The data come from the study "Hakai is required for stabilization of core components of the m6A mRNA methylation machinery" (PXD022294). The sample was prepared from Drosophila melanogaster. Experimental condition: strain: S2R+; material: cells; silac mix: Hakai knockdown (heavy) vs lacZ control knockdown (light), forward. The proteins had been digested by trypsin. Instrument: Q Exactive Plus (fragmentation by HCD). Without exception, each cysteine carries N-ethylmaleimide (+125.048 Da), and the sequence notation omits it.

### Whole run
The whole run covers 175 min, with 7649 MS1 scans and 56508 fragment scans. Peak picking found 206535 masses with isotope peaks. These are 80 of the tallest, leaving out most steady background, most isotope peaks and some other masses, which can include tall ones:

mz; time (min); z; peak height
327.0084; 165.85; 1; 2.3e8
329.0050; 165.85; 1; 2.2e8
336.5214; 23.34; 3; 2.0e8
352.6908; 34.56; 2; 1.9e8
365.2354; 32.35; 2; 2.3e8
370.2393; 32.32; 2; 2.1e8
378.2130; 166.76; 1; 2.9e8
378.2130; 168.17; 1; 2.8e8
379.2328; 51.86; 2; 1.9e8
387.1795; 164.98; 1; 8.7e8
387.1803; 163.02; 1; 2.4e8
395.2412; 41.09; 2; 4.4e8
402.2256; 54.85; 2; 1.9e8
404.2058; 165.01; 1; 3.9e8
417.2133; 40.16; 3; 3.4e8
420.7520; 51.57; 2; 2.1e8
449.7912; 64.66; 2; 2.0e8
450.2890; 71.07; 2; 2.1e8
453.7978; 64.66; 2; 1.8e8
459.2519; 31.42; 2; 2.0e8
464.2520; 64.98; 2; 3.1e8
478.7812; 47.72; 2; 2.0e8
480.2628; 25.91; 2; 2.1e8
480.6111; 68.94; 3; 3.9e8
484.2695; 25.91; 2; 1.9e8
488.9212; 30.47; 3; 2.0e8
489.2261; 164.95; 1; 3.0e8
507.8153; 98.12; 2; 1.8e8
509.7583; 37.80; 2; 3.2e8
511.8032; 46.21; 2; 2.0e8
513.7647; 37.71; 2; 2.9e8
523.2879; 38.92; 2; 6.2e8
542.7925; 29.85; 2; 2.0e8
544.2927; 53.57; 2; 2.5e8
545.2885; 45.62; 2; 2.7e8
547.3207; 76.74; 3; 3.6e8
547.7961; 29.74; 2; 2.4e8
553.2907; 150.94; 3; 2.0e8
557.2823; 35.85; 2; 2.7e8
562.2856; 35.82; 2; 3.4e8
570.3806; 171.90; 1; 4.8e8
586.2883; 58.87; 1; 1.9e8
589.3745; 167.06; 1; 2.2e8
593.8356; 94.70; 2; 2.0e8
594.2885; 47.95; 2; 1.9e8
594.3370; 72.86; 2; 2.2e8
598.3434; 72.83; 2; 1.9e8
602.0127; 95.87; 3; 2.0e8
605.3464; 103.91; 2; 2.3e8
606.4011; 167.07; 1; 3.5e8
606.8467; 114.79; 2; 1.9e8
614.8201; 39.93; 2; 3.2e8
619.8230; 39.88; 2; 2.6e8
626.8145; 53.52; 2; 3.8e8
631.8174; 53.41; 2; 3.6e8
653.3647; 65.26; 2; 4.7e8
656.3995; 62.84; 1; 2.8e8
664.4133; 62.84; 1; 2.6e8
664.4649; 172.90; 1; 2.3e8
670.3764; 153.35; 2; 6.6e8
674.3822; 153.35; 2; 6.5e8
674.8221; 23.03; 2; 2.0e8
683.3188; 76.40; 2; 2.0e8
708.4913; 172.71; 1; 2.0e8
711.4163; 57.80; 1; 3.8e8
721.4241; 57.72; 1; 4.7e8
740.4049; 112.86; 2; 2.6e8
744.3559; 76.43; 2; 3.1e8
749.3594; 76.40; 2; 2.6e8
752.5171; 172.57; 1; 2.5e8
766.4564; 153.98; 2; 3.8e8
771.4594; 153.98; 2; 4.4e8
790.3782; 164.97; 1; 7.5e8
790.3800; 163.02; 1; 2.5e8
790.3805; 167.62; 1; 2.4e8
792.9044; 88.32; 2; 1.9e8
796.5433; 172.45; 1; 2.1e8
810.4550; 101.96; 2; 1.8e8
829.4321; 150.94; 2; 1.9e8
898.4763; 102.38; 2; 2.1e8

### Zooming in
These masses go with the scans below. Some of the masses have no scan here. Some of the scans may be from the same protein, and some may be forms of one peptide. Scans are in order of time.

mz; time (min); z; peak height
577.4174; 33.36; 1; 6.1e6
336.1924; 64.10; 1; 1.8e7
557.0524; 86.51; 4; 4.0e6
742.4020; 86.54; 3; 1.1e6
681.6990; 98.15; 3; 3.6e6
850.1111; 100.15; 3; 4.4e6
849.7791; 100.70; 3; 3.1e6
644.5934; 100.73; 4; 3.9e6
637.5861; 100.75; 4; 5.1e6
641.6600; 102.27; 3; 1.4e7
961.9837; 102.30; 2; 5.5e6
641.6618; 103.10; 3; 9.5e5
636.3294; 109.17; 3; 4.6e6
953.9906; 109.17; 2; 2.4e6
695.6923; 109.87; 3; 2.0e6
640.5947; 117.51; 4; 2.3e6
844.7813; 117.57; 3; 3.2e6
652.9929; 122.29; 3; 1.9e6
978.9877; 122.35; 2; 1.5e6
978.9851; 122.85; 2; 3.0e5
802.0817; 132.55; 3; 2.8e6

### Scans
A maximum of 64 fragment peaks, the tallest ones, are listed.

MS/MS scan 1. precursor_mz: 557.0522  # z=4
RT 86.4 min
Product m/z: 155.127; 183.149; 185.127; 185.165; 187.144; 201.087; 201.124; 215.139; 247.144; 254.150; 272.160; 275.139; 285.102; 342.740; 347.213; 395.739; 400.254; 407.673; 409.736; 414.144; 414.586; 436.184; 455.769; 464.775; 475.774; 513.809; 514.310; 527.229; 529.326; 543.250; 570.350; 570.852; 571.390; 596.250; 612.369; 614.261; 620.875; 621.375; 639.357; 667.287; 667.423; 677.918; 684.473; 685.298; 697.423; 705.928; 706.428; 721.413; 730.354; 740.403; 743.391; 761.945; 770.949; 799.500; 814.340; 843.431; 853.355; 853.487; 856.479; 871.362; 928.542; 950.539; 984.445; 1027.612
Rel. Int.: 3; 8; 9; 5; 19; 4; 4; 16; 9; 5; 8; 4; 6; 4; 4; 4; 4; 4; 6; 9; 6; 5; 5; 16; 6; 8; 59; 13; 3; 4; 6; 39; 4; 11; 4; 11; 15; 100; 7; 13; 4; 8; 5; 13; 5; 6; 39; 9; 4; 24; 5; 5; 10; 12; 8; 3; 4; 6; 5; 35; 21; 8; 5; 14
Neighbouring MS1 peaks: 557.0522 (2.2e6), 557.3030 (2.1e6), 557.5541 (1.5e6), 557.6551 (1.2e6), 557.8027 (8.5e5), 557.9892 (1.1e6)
Match: M(+15.99)HEISAEGITLVEDINK(+8.01)K(+8.01)R(+10.01) 99%
Ion assignments: y(1) = 185.127, int. IT-CO = 187.144, int. AE = 201.087, int. IS = 201.124, int. IT = 215.139, int. ISA-H2O = 254.150, int. ISA = 272.160, b(2) = 285.102, y(5)^2+ = 342.740, y(6)^2+ = 400.254, b(7)^2+ = 407.673, b(3) = 414.144, y(10)^3+ = 414.586, b(8)^2+ = 436.184, y(7)-H2O^2+ = 455.769, y(7)^2+ = 464.775, y(8)^2+ = 514.310, b(4) = 527.229, b(10)^2+ = 543.250, y(9)^2+ = 570.852, y(4) = 571.390, b(5)-H2O = 596.250, y(10)-H2O^2+ = 612.369, b(5) = 614.261, y(10)^2+ = 621.375, b(6)-H2O = 667.287, y(11)^2+ = 677.918, y(5) = 684.473, b(6) = 685.298, y(12)-H2O^2+ = 697.423, y(12)^2+ = 706.428, y(13)-H2O^2+ = 761.945, y(13)^2+ = 770.949, y(6) = 799.500, b(7) = 814.340, b(8)-H2O = 853.355, b(8) = 871.362, y(7) = 928.542, b(9) = 984.445, y(8) = 1027.612

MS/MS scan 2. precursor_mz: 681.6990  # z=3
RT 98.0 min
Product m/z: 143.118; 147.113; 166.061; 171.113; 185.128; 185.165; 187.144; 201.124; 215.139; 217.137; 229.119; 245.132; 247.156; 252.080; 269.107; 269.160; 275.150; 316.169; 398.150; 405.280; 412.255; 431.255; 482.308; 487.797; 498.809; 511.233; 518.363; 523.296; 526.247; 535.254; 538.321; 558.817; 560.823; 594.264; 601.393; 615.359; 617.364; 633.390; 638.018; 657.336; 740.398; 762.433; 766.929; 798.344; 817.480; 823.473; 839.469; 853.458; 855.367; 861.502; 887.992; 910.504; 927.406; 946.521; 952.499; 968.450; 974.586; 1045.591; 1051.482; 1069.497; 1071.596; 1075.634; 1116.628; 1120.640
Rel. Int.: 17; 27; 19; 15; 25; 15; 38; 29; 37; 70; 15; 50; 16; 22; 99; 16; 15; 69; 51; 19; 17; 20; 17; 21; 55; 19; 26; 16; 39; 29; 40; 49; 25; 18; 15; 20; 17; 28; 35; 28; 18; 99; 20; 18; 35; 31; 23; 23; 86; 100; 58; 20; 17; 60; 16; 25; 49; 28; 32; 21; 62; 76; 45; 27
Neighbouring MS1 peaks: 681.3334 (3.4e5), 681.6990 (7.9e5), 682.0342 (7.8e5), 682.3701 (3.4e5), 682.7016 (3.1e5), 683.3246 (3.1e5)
Match: MHEISAEGITLVEDINK(+8.01)K(+8.01) 99%
Ion assignments: int. GI-CO = 143.118, int. GI = 171.113, int. IT-CO = 187.144, int. IS = 201.124, int. IT = 215.139, int. VE = 229.119, b(2) = 269.107, b(3) = 398.150, y(3) = 405.280, y(7)^2+ = 431.255, y(8)^2+ = 487.797, b(4) = 511.233, y(4) = 518.363, b(10)-H2O^2+ = 526.247, b(10)^2+ = 535.254, y(9)^2+ = 538.321, y(5) = 633.390, y(17)^3+ = 638.018, y(6) = 762.433, y(14)^2+ = 766.929, b(7) = 798.344, y(15)^2+ = 823.473, b(8) = 855.367, y(7) = 861.502, y(16)^2+ = 887.992, b(9) = 968.450, y(8) = 974.586, b(10)-H2O = 1051.482, b(10) = 1069.497, y(9) = 1075.634

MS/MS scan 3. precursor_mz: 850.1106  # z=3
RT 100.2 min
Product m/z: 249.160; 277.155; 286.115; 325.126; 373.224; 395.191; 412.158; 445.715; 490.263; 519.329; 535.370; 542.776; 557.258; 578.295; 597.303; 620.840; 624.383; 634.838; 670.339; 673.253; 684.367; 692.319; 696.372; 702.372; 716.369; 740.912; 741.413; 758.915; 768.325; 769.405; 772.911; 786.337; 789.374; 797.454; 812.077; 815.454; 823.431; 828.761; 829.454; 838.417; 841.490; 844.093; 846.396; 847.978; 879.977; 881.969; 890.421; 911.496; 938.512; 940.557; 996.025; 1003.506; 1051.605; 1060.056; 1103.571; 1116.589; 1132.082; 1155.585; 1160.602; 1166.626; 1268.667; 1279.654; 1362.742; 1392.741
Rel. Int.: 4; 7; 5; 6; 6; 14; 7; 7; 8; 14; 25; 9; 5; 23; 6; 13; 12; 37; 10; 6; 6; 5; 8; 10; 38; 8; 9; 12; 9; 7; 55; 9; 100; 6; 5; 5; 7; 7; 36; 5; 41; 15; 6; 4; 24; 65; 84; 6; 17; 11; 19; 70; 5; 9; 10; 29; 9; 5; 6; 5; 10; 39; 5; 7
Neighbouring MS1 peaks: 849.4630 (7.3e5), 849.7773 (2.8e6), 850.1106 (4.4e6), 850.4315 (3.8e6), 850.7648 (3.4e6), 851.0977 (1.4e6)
Match: KREPLPTM(+15.99)DAIYLITPSDESVR with an M+1 precursor 99%
Ion assignments: int. IY-CO = 249.160, int. IY = 277.155, y(7)^2+ = 395.191, y(8)^2+ = 445.715, y(4) = 490.263, b(9)^2+ = 542.776, b(10)^2+ = 578.295, b(5) = 624.383, b(11)^2+ = 634.838, y(6) = 692.319, b(12)^2+ = 716.369, b(13)^2+ = 772.911, y(7) = 789.374, b(14)^2+ = 829.454, prec-NH3^3+ = 844.093, b(15)^2+ = 879.977, y(8) = 890.421, y(9) = 1003.506, y(10) = 1116.589, b(10) = 1155.585, b(11) = 1268.667, y(11) = 1279.654, y(12) = 1392.741

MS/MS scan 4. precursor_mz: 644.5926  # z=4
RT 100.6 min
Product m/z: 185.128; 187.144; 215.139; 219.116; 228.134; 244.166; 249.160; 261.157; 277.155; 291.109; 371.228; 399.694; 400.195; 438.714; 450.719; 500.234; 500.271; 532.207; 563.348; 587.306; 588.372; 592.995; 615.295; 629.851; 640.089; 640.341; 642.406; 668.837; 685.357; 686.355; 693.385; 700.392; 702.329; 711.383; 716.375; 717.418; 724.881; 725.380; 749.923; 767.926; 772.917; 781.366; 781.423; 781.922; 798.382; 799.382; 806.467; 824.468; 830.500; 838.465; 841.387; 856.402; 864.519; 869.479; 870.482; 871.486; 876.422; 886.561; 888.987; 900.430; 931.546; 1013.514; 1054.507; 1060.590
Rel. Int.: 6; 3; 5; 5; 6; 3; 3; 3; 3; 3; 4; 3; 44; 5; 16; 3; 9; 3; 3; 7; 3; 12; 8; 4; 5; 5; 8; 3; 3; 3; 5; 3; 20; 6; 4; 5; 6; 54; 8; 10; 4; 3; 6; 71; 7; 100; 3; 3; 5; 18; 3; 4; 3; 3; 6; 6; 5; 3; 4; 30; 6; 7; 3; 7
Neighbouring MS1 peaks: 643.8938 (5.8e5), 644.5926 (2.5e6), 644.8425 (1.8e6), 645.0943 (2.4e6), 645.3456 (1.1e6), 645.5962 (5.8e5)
Match: K(+8.01)R(+10.01)EPLPTM(+15.99)DAIYLITPSDESVR(+10.01) 98%
Ion assignments: y(1) = 185.128, int. IT-CO = 187.144, int. IT = 215.139, int. IY-CO = 249.160, int. IY = 277.155, y(3) = 371.228, y(7)^2+ = 400.195, y(8)^2+ = 450.719, y(4) = 500.271, int. PTM(+15.99)DA = 532.207, b(10)^2+ = 587.306, b(15)^3+ = 592.995, y(5) = 615.295, prec-H2O^4+ = 640.089, prec-NH3^4+ = 640.341, b(5) = 642.406, y(6) = 702.329, b(12)-H2O^2+ = 716.375, b(12)^2+ = 725.380, b(13)-H2O^2+ = 772.917, y(7)-H2O = 781.366, b(13)^2+ = 781.922, y(7) = 799.382, b(14)^2+ = 838.465, b(15)^2+ = 888.987, y(8) = 900.430, y(9) = 1013.514

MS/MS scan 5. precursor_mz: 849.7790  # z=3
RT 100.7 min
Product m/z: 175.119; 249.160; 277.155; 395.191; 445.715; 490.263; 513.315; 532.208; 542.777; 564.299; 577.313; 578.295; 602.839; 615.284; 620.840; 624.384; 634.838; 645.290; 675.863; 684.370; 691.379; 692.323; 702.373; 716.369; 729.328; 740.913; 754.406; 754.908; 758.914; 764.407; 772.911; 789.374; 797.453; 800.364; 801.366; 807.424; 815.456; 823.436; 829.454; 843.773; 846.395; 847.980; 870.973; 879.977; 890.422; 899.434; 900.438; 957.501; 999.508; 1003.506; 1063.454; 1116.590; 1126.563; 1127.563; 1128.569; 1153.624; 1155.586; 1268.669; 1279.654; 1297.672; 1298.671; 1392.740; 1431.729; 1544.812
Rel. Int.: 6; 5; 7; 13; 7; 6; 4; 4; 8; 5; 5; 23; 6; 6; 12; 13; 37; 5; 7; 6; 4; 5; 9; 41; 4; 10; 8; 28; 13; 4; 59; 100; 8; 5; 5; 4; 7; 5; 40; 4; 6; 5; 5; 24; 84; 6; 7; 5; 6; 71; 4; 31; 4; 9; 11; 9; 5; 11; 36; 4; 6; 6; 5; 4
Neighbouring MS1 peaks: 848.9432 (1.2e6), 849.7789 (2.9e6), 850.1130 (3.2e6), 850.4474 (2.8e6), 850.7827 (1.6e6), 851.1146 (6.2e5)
Match: KREPLPTM(+15.99)DAIYLITPSDESVR 99%
Ion assignments: y(1) = 175.119, int. IY-CO = 249.160, int. IY = 277.155, y(7)^2+ = 395.191, y(8)^2+ = 445.715, y(4) = 490.263, int. PTM(+15.99)DA = 532.208, b(9)^2+ = 542.777, b(10)^2+ = 578.295, b(5) = 624.384, b(11)^2+ = 634.838, int. PTM(+15.99)DAI = 645.290, y(6) = 692.323, b(12)^2+ = 716.369, b(13)^2+ = 772.911, y(7) = 789.374, b(14)^2+ = 829.454, prec-H2O^3+ = 843.773, b(15)-H2O^2+ = 870.973, b(15)^2+ = 879.977, y(8) = 890.422, y(9) = 1003.506, y(10) = 1116.590, b(20)-H2O^2+ = 1128.569, b(10) = 1155.586, b(11) = 1268.669, y(11) = 1279.654, y(12) = 1392.740, b(12) = 1431.729, b(13) = 1544.812

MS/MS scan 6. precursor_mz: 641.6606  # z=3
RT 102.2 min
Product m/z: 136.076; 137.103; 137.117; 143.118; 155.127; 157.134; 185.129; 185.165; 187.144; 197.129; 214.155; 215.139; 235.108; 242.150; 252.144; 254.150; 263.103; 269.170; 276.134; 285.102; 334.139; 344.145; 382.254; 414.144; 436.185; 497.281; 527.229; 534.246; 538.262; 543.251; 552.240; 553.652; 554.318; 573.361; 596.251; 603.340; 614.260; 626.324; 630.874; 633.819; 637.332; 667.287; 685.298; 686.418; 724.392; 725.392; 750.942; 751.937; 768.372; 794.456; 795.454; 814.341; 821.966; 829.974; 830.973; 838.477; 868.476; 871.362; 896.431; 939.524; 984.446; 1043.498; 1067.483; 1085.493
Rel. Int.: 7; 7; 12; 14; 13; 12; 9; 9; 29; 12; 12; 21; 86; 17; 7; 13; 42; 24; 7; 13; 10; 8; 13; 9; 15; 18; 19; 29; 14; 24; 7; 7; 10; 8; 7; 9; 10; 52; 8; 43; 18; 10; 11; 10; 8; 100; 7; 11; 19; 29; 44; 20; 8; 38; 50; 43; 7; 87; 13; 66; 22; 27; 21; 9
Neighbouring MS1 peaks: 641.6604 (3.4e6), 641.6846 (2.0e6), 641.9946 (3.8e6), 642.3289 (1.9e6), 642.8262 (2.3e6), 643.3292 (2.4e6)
Compared with scan 1, the neutral mass is about 302.22 Da lighter. Recurring here: scan 1's b(4), b(5), b(6), b(7), b(8), b(8)^2+, b(9) and b(10)^2+. Shifted by that mass: scan 1's y(4) to 269.170 (y(2) here), y(5) to 382.254 (y(3) here), y(6) to 497.281 (y(4) here), y(7) to 626.324 (y(5) here), y(8) to 725.392 (y(6) here).
Match: M(+15.99)HEISAEGITLVEDINK(+8.01) 98%
Ion assignments: y(1)-H2O = 137.117, y(1) = 155.127, int. IT-CO = 187.144, int. IT-H2O = 197.129, int. IT = 215.139, y(2)-NH3 = 252.144, y(2) = 269.170, b(2) = 285.102, int. VED = 344.145, y(3) = 382.254, b(3) = 414.144, b(8)^2+ = 436.185, y(4) = 497.281, b(4) = 527.229, b(10)-H2O^2+ = 534.246, b(10)^2+ = 543.251, b(5)-H2O = 596.251, b(5) = 614.260, y(5) = 626.324, b(6)-H2O = 667.287, b(6) = 685.298, y(6) = 725.392, b(7) = 814.341, y(7) = 838.477, b(8) = 871.362, y(8) = 939.524, b(9) = 984.446, b(10)-H2O = 1067.483, b(10) = 1085.493

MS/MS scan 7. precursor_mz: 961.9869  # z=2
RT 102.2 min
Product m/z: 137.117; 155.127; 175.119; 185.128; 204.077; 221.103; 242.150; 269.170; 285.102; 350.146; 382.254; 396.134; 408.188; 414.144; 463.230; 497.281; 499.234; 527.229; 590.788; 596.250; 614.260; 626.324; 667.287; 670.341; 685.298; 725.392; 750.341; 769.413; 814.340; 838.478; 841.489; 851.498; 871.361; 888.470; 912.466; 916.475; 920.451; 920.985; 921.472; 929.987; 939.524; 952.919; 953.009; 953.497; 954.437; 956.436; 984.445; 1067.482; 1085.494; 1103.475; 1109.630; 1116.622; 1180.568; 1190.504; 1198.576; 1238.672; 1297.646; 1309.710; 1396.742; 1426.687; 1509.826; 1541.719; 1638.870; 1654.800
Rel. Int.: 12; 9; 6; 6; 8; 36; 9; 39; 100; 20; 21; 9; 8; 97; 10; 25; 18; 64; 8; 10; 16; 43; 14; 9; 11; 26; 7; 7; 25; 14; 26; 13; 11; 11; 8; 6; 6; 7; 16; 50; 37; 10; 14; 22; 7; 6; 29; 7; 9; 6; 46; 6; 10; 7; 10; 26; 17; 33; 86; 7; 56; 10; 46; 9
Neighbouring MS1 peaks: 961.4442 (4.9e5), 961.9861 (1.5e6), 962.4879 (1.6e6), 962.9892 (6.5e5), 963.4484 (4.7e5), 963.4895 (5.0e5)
Same neutral mass as scan 6, in a different charge state and at about the same time. The peaks in common include that scan's y(1), y(2), y(3), y(4), y(5), y(6), y(7) and y(8).
Match: M(+15.99)HEISAEGITLVEDINK(+8.01) 98%
Ion assignments: y(1)-H2O = 137.117, y(1) = 155.127, b(2)-CH4SO = 221.103, y(2) = 269.170, b(2) = 285.102, b(3)-CH4SO = 350.146, y(3) = 382.254, b(3)-H2O = 396.134, b(3) = 414.144, b(4)-CH4SO = 463.230, y(4) = 497.281, a(4) = 499.234, b(4) = 527.229, b(11)-H2O^2+ = 590.788, b(5)-H2O = 596.250, b(5) = 614.260, y(5) = 626.324, b(6)-H2O = 667.287, b(6) = 685.298, y(6) = 725.392, b(7)-CH4SO = 750.341, b(7) = 814.340, y(7) = 838.478, b(8) = 871.361, y(16)^2+ = 888.470, b(9)-CH4SO = 920.451, prec-CH4SO^2+ = 929.987, y(8) = 939.524, b(9) = 984.445, b(10)-H2O = 1067.482, b(10) = 1085.494, y(10) = 1109.630, b(11)-H2O = 1180.568, b(11) = 1198.576, y(11) = 1238.672, b(12) = 1297.646, y(12) = 1309.710, y(13) = 1396.742, b(13) = 1426.687, y(14) = 1509.826, b(14) = 1541.719, y(15) = 1638.870, b(15) = 1654.800

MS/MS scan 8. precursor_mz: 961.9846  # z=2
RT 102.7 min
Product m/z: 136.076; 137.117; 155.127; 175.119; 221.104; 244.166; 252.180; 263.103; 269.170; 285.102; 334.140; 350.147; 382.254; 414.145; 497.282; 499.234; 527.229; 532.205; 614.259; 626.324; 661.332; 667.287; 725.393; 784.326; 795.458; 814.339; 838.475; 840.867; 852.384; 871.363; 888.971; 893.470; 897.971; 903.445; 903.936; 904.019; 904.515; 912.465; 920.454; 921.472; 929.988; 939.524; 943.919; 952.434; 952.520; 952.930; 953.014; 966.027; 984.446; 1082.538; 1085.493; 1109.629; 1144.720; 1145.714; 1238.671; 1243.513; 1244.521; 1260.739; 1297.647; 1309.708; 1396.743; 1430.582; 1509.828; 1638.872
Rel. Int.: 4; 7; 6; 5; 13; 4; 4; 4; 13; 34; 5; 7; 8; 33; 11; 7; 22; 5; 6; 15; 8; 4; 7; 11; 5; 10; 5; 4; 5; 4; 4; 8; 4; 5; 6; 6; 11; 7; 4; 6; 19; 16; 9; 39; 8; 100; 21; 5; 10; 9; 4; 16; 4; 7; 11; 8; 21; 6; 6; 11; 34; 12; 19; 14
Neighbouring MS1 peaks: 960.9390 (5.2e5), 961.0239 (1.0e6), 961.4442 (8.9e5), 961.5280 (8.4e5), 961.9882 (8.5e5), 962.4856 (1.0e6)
Same precursor as scan 7. Recurring here: scan 7's y(7), y(8), y(10), y(11), y(12), y(13), y(14) and y(15).
Match: M(+15.99)HEISAEGITLVEDINK(+8.01) 98%
Ion assignments: y(1)-H2O = 137.117, y(1) = 155.127, b(2)-CH4SO = 221.104, y(2) = 269.170, b(2) = 285.102, b(3)-CH4SO = 350.147, y(3) = 382.254, b(3) = 414.145, y(4) = 497.282, a(4) = 499.234, b(4) = 527.229, b(5) = 614.259, y(5) = 626.324, b(6)-H2O = 667.287, y(6) = 725.393, b(7) = 814.339, y(7) = 838.475, b(8) = 871.363, b(9)-CH4SO = 920.454, prec-CH4SO^2+ = 929.988, y(8) = 939.524, b(9) = 984.446, b(10) = 1085.493, y(10) = 1109.629, y(11) = 1238.671, b(12) = 1297.647, y(12) = 1309.708, y(13) = 1396.743, y(14) = 1509.828, y(15) = 1638.872

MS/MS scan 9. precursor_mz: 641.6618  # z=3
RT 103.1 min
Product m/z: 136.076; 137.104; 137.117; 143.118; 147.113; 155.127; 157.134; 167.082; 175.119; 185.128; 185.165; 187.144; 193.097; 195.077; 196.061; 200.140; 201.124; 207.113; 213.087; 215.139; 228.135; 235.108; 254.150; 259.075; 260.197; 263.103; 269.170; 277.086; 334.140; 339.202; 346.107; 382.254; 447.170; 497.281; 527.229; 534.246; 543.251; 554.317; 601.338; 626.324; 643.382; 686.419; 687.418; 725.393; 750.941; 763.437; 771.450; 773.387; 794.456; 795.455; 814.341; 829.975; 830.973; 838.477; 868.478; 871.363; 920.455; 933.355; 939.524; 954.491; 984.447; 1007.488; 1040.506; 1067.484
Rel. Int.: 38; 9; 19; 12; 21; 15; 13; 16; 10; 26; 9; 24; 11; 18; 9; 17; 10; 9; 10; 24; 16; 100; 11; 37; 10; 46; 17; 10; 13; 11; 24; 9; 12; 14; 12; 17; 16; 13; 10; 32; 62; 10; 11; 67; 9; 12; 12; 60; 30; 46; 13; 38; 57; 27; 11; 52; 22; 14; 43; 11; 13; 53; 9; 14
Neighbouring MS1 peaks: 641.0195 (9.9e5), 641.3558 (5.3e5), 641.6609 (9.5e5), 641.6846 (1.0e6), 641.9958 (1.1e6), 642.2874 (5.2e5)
Same precursor as scan 6. Shared peaks include that scan's y(1), y(2), y(3), y(4), y(5), y(6), y(7) and y(8).
Match: M(+15.99)HEISAEGITLVEDINK(+8.01) 98%
Ion assignments: y(1)-H2O = 137.117, y(1) = 155.127, y(2) = 269.170, y(3) = 382.254, y(4) = 497.281, b(4) = 527.229, b(10)-H2O^2+ = 534.246, b(10)^2+ = 543.251, y(5) = 626.324, y(6) = 725.393, b(7) = 814.341, y(7) = 838.477, b(8) = 871.363, b(9)-CH4SO = 920.455, y(8) = 939.524, b(9) = 984.447, b(10)-H2O = 1067.484

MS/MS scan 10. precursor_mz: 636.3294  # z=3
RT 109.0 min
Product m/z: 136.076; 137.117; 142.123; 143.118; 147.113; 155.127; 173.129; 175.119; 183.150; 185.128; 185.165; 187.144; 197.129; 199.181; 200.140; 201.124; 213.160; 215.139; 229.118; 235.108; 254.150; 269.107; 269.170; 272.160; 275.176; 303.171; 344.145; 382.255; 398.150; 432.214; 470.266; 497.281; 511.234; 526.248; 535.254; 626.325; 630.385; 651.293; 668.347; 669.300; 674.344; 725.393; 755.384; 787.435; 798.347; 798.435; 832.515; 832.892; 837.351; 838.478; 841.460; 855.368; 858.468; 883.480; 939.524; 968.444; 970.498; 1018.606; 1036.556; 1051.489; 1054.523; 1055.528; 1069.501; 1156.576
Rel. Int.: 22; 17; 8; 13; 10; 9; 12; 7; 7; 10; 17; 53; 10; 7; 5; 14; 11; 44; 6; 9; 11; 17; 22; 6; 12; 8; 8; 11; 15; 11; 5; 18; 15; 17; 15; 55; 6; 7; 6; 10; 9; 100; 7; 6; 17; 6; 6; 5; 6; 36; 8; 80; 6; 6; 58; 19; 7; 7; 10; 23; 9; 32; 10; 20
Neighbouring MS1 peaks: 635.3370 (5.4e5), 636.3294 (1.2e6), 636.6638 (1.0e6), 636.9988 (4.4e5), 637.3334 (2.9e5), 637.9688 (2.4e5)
Against scan 8, this peptide measures about 15.99 Da lighter. The peaks in common include scan 8's y(1), y(2), y(3), y(4), y(5), y(6), y(7) and y(8). Shifted by that mass: that scan's b(2) to 269.107, b(3) to 398.150, b(4) to 511.234, b(7) to 798.347, b(8) to 855.368.
Match: MHEISAEGITLVEDINK(+8.01) 99%
Ion assignments: y(1)-H2O = 137.117, y(1) = 155.127, int. IS-CO = 173.129, int. LV-CO = 185.165, int. IT-CO = 187.144, int. IT-H2O = 197.129, int. IS = 201.124, int. LV = 213.160, int. IT = 215.139, int. VE = 229.118, int. ISA-H2O = 254.150, b(2) = 269.107, y(2) = 269.170, int. ISA = 272.160, int. VED = 344.145, y(3) = 382.255, b(3) = 398.150, y(8)^2+ = 470.266, y(4) = 497.281, b(4) = 511.234, b(10)-H2O^2+ = 526.248, b(10)^2+ = 535.254, y(5) = 626.325, b(6)-H2O = 651.293, b(6) = 669.300, y(6) = 725.393, b(7) = 798.347, b(8)-H2O = 837.351, y(7) = 838.478, b(8) = 855.368, y(8) = 939.524, b(9) = 968.444, b(10)-H2O = 1051.489, b(10) = 1069.501

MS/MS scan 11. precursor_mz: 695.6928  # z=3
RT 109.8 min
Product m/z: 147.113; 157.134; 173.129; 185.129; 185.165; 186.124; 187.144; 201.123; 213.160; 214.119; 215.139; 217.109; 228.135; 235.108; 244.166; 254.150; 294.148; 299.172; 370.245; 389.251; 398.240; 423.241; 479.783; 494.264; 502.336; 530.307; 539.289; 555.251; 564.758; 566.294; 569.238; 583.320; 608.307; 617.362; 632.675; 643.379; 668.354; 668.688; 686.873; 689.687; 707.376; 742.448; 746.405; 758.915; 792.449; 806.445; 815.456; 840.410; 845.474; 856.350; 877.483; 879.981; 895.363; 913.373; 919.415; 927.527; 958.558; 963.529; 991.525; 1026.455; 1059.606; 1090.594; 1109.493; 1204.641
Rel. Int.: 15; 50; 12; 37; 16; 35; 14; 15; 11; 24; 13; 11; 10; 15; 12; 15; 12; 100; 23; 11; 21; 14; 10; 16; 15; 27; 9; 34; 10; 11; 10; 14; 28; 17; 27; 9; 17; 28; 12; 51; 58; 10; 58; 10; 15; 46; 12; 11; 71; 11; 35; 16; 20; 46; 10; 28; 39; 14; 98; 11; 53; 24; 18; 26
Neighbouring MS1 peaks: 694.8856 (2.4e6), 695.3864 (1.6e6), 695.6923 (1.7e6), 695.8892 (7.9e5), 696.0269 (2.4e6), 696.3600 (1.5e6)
Match: (+42.01)-M(+15.99)HEISAEGITLVEDINKK 75%; alternatively anything else 25%
Ion assignments: y(1) = 147.113, y(3) = 389.251, y(7)^2+ = 423.241, y(8)^2+ = 479.783, y(4) = 502.336, y(9)^2+ = 530.307, b(10)-H2O^2+ = 555.251, b(4) = 569.238, y(5) = 617.362, y(17)^3+ = 632.675, prec-H2O^3+ = 689.687, y(6) = 746.405, y(14)^2+ = 758.915, y(15)-H2O^2+ = 806.445, y(15)^2+ = 815.456, y(7) = 845.474, b(7) = 856.350, y(16)^2+ = 879.981, b(8)-H2O = 895.363, b(8) = 913.373, y(8) = 958.558, b(9) = 1026.455, y(9) = 1059.606, b(10)-H2O = 1109.493

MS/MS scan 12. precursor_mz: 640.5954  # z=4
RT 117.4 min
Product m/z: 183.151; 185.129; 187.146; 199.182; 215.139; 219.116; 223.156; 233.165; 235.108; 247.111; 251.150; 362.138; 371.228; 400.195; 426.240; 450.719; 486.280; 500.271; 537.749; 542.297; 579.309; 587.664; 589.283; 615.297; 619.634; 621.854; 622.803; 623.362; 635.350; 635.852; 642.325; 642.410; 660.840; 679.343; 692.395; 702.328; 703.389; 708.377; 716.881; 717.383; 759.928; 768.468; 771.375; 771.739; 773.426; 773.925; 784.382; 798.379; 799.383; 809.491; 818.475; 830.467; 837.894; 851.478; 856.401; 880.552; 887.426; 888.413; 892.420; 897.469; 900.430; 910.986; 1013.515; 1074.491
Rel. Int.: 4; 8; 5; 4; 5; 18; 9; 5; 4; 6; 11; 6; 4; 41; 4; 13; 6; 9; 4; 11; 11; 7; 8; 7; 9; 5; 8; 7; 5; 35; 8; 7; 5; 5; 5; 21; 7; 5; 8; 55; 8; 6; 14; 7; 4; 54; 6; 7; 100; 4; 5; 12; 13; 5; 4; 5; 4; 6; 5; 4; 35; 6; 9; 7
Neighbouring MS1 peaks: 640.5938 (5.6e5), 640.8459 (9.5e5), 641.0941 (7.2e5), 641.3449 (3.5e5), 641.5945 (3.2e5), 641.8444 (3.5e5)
Against scan 4, this peptide measures about 15.99 Da lighter. The peaks in common include scan 4's y(4), y(5), y(6), y(7), y(7)^2+, y(8), y(8)^2+ and y(9). Shifted by that mass, divided by the ion's charge: that scan's b(10)^2+ to 579.309, b(12)^2+ to 717.383, b(13)^2+ to 773.925, b(14)^2+ to 830.467, b(15)^3+ to 587.664.
Match: K(+8.01)R(+10.01)EPLPTMDAIYLITPSDESVR(+10.01) 99%
Ion assignments: y(1) = 185.129, int. IT-CO = 187.146, int. IT = 215.139, y(3) = 371.228, y(7)^2+ = 400.195, y(8)^2+ = 450.719, b(8)^2+ = 486.280, y(4) = 500.271, b(10)^2+ = 579.309, b(15)^3+ = 587.664, y(5) = 615.297, b(11)^2+ = 635.852, b(5) = 642.410, y(6) = 702.328, b(12)-H2O^2+ = 708.377, b(12)^2+ = 717.383, b(13)^2+ = 773.925, y(7) = 799.383, b(14)^2+ = 830.467, y(8) = 900.430, y(9) = 1013.515

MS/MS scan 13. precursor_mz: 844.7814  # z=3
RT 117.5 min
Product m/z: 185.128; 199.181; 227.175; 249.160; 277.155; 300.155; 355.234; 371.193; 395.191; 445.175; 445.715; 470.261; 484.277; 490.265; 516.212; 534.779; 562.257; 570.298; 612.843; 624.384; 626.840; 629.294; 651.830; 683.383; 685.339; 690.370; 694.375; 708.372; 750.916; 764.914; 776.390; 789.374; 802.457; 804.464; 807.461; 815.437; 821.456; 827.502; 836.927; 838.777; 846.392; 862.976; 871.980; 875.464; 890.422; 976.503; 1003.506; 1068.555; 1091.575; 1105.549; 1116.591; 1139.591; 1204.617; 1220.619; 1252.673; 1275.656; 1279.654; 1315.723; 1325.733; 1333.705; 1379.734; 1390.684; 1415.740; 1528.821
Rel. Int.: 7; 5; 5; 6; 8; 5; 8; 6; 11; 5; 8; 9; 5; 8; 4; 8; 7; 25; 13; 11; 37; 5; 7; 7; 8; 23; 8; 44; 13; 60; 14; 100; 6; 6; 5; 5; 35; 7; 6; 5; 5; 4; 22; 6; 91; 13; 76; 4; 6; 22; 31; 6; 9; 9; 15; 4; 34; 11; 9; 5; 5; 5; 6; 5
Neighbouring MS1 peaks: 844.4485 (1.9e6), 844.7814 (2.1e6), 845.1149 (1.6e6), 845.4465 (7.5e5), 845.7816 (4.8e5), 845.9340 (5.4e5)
Match: KREPLPTMDAIYLITPSDESVR with an M+1 precursor 90%
Ion assignments: int. AI = 185.128, int. LI-CO = 199.181, int. LI = 227.175, int. IY-CO = 249.160, int. IY = 277.155, int. DAI = 300.155, y(7)^2+ = 395.191, int. PTMD = 445.175, y(8)^2+ = 445.715, y(4) = 490.265, int. PTMDA = 516.212, b(9)^2+ = 534.779, b(10)^2+ = 570.298, b(5) = 624.384, b(11)^2+ = 626.840, int. PTMDAI = 629.294, b(12)^2+ = 708.372, b(13)^2+ = 764.914, y(7) = 789.374, b(14)^2+ = 821.456, prec-NH3^3+ = 838.777, b(15)-H2O^2+ = 862.976, b(15)^2+ = 871.980, y(8) = 890.422, y(9) = 1003.506, b(9) = 1068.555, y(10) = 1116.591, b(10) = 1139.591, b(11) = 1252.673, y(11) = 1279.654, b(12) = 1415.740, b(13) = 1528.821

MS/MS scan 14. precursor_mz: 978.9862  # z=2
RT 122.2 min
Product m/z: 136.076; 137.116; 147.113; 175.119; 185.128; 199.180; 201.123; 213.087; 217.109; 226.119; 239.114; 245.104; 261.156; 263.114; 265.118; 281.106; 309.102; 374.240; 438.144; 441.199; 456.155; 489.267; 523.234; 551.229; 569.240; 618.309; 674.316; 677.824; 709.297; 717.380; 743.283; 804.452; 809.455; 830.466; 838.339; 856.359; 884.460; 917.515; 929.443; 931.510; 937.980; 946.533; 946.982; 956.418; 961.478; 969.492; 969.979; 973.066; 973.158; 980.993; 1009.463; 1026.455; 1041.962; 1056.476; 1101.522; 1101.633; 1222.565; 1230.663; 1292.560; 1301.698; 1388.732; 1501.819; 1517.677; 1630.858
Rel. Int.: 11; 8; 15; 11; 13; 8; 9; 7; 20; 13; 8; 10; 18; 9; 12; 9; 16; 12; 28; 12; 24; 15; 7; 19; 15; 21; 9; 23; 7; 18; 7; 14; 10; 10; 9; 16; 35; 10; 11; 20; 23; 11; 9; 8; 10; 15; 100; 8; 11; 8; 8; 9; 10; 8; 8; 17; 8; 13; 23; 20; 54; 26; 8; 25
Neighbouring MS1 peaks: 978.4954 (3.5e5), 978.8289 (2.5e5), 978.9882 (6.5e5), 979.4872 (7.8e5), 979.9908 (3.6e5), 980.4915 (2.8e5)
Match: (+42.01)-M(+15.99)HEISAEGITLVEDINK 90%
Ion assignments: y(1) = 147.113, int. IS = 201.123, y(2) = 261.156, b(2)-CH4SO = 263.114, b(2)-H2O = 309.102, y(3) = 374.240, b(3)-H2O = 438.144, b(3) = 456.155, y(4) = 489.267, b(4)-H2O = 551.229, b(4) = 569.240, y(5) = 618.309, b(6)-H2O = 709.297, y(6) = 717.380, y(7) = 830.466, b(7)-H2O = 838.339, b(7) = 856.359, y(16)^2+ = 884.460, y(8) = 931.510, prec-CH4SO^2+ = 946.982, prec-H2O^2+ = 969.979, b(9) = 1026.455, y(10) = 1101.633, b(11)-H2O = 1222.565, y(11) = 1230.663, y(12) = 1301.698, y(13) = 1388.732, y(14) = 1501.819, y(15) = 1630.858

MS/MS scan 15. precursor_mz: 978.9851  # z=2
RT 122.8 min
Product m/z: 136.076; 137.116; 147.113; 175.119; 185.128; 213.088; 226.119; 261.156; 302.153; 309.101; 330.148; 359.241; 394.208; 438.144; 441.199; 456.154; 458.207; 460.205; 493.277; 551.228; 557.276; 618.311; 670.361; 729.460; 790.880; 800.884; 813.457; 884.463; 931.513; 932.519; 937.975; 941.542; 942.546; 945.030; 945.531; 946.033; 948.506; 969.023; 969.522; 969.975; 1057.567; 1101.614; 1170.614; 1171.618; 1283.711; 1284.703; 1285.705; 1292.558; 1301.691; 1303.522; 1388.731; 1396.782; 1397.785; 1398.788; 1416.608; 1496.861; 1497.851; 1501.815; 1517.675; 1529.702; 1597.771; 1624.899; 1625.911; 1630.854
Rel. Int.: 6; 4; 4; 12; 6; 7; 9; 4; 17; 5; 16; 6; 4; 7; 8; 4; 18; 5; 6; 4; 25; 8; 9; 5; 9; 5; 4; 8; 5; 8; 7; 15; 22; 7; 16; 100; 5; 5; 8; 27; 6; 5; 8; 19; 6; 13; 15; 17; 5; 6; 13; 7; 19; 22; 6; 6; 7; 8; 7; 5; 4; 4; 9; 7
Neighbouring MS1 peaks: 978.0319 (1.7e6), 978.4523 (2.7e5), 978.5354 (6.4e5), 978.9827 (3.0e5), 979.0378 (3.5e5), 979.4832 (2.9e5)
The same precursor as scan 14. Recurring here: scan 14's y(5), y(8), y(10), y(12), y(13), y(14), y(15) and y(16)^2+.
Match: (+42.01)-M(+15.99)HEISAEGITLVEDINK 90%
Ion assignments: y(1) = 147.113, y(2) = 261.156, b(2)-H2O = 309.101, b(3)-H2O = 438.144, b(3) = 456.154, b(4)-H2O = 551.228, y(5) = 618.311, y(16)^2+ = 884.463, y(8) = 931.513, prec-H2O^2+ = 969.975, y(10) = 1101.614, y(12) = 1301.691, y(13) = 1388.731, y(14) = 1501.815, y(15) = 1630.854

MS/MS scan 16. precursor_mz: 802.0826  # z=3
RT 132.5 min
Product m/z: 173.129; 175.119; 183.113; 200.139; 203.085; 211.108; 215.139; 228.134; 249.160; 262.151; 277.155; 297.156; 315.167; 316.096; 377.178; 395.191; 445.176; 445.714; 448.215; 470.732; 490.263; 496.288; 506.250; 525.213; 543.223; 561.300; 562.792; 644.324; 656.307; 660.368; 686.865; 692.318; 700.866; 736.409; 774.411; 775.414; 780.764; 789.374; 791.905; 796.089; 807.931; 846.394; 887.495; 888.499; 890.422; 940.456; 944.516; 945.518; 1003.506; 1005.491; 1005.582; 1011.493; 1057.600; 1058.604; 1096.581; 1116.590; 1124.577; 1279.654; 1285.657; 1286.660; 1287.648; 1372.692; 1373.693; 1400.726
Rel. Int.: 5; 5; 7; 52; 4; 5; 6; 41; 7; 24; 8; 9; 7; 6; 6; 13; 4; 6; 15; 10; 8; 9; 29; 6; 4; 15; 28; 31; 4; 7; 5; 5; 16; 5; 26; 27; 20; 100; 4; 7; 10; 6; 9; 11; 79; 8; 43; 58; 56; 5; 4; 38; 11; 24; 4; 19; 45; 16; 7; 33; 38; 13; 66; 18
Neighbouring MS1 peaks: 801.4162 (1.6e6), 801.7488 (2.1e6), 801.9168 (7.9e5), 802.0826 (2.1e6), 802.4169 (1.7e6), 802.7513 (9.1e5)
Match: REPLPTMDAIYLITPSDESVR with an M+1 precursor 98%
Ion assignments: y(1) = 175.119, int. IT = 215.139, int. IY-CO = 249.160, int. IY = 277.155, y(7)^2+ = 395.191, int. PTMD = 445.176, y(8)^2+ = 445.714, b(8)^2+ = 470.732, y(4) = 490.263, b(4) = 496.288, b(9)^2+ = 506.250, b(10)^2+ = 562.792, b(11)^2+ = 644.324, y(6) = 692.318, b(12)^2+ = 700.866, y(7) = 789.374, b(14)^2+ = 807.931, y(8) = 890.422, b(8) = 940.456, y(9) = 1003.506, b(9) = 1011.493, a(10) = 1096.581, y(10) = 1116.590, b(10) = 1124.577, y(11) = 1279.654, b(11) = 1287.648, b(12) = 1400.726

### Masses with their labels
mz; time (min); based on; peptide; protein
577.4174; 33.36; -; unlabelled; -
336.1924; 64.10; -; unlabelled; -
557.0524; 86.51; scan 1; M(+15.99)HEISAEGITLVEDINK(+8.01)K(+8.01)R(+10.01); Rop
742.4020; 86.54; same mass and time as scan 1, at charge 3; M(+15.99)HEISAEGITLVEDINK(+8.01)K(+8.01)R(+10.01); Rop
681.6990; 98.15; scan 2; MHEISAEGITLVEDINK(+8.01)K(+8.01); Rop
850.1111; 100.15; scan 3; KREPLPTM(+15.99)DAIYLITPSDESVR with an M+1 precursor; Rop
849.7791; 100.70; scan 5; KREPLPTM(+15.99)DAIYLITPSDESVR; Rop
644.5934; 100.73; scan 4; K(+8.01)R(+10.01)EPLPTM(+15.99)DAIYLITPSDESVR(+10.01); Rop
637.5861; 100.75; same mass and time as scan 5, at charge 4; KREPLPTM(+15.99)DAIYLITPSDESVR; Rop
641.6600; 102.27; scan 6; M(+15.99)HEISAEGITLVEDINK(+8.01); Rop
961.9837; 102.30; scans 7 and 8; M(+15.99)HEISAEGITLVEDINK(+8.01); Rop
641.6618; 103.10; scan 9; M(+15.99)HEISAEGITLVEDINK(+8.01); Rop
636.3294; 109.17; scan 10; MHEISAEGITLVEDINK(+8.01); Rop
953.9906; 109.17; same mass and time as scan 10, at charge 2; MHEISAEGITLVEDINK(+8.01); Rop
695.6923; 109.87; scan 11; (+42.01)-M(+15.99)HEISAEGITLVEDINKK (uncertain); Rop, if the peptide is right
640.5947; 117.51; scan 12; K(+8.01)R(+10.01)EPLPTMDAIYLITPSDESVR(+10.01); Rop
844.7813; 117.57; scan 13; KREPLPTMDAIYLITPSDESVR with an M+1 precursor; Rop
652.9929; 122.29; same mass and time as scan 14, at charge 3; (+42.01)-M(+15.99)HEISAEGITLVEDINK; Rop
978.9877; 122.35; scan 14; (+42.01)-M(+15.99)HEISAEGITLVEDINK; Rop
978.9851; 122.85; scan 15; (+42.01)-M(+15.99)HEISAEGITLVEDINK; Rop
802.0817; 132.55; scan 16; REPLPTMDAIYLITPSDESVR with an M+1 precursor; Rop

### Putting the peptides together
- Scans 1, 2, 3, 4, 5, 6, 7, 8, 9, 10, 12, 13, 14, 15 and 16: 5 peptides of Protein ROP (Rop, Q07327). These scans cover residues 58-96 of its 597 residues. Scan 11 may belong here too.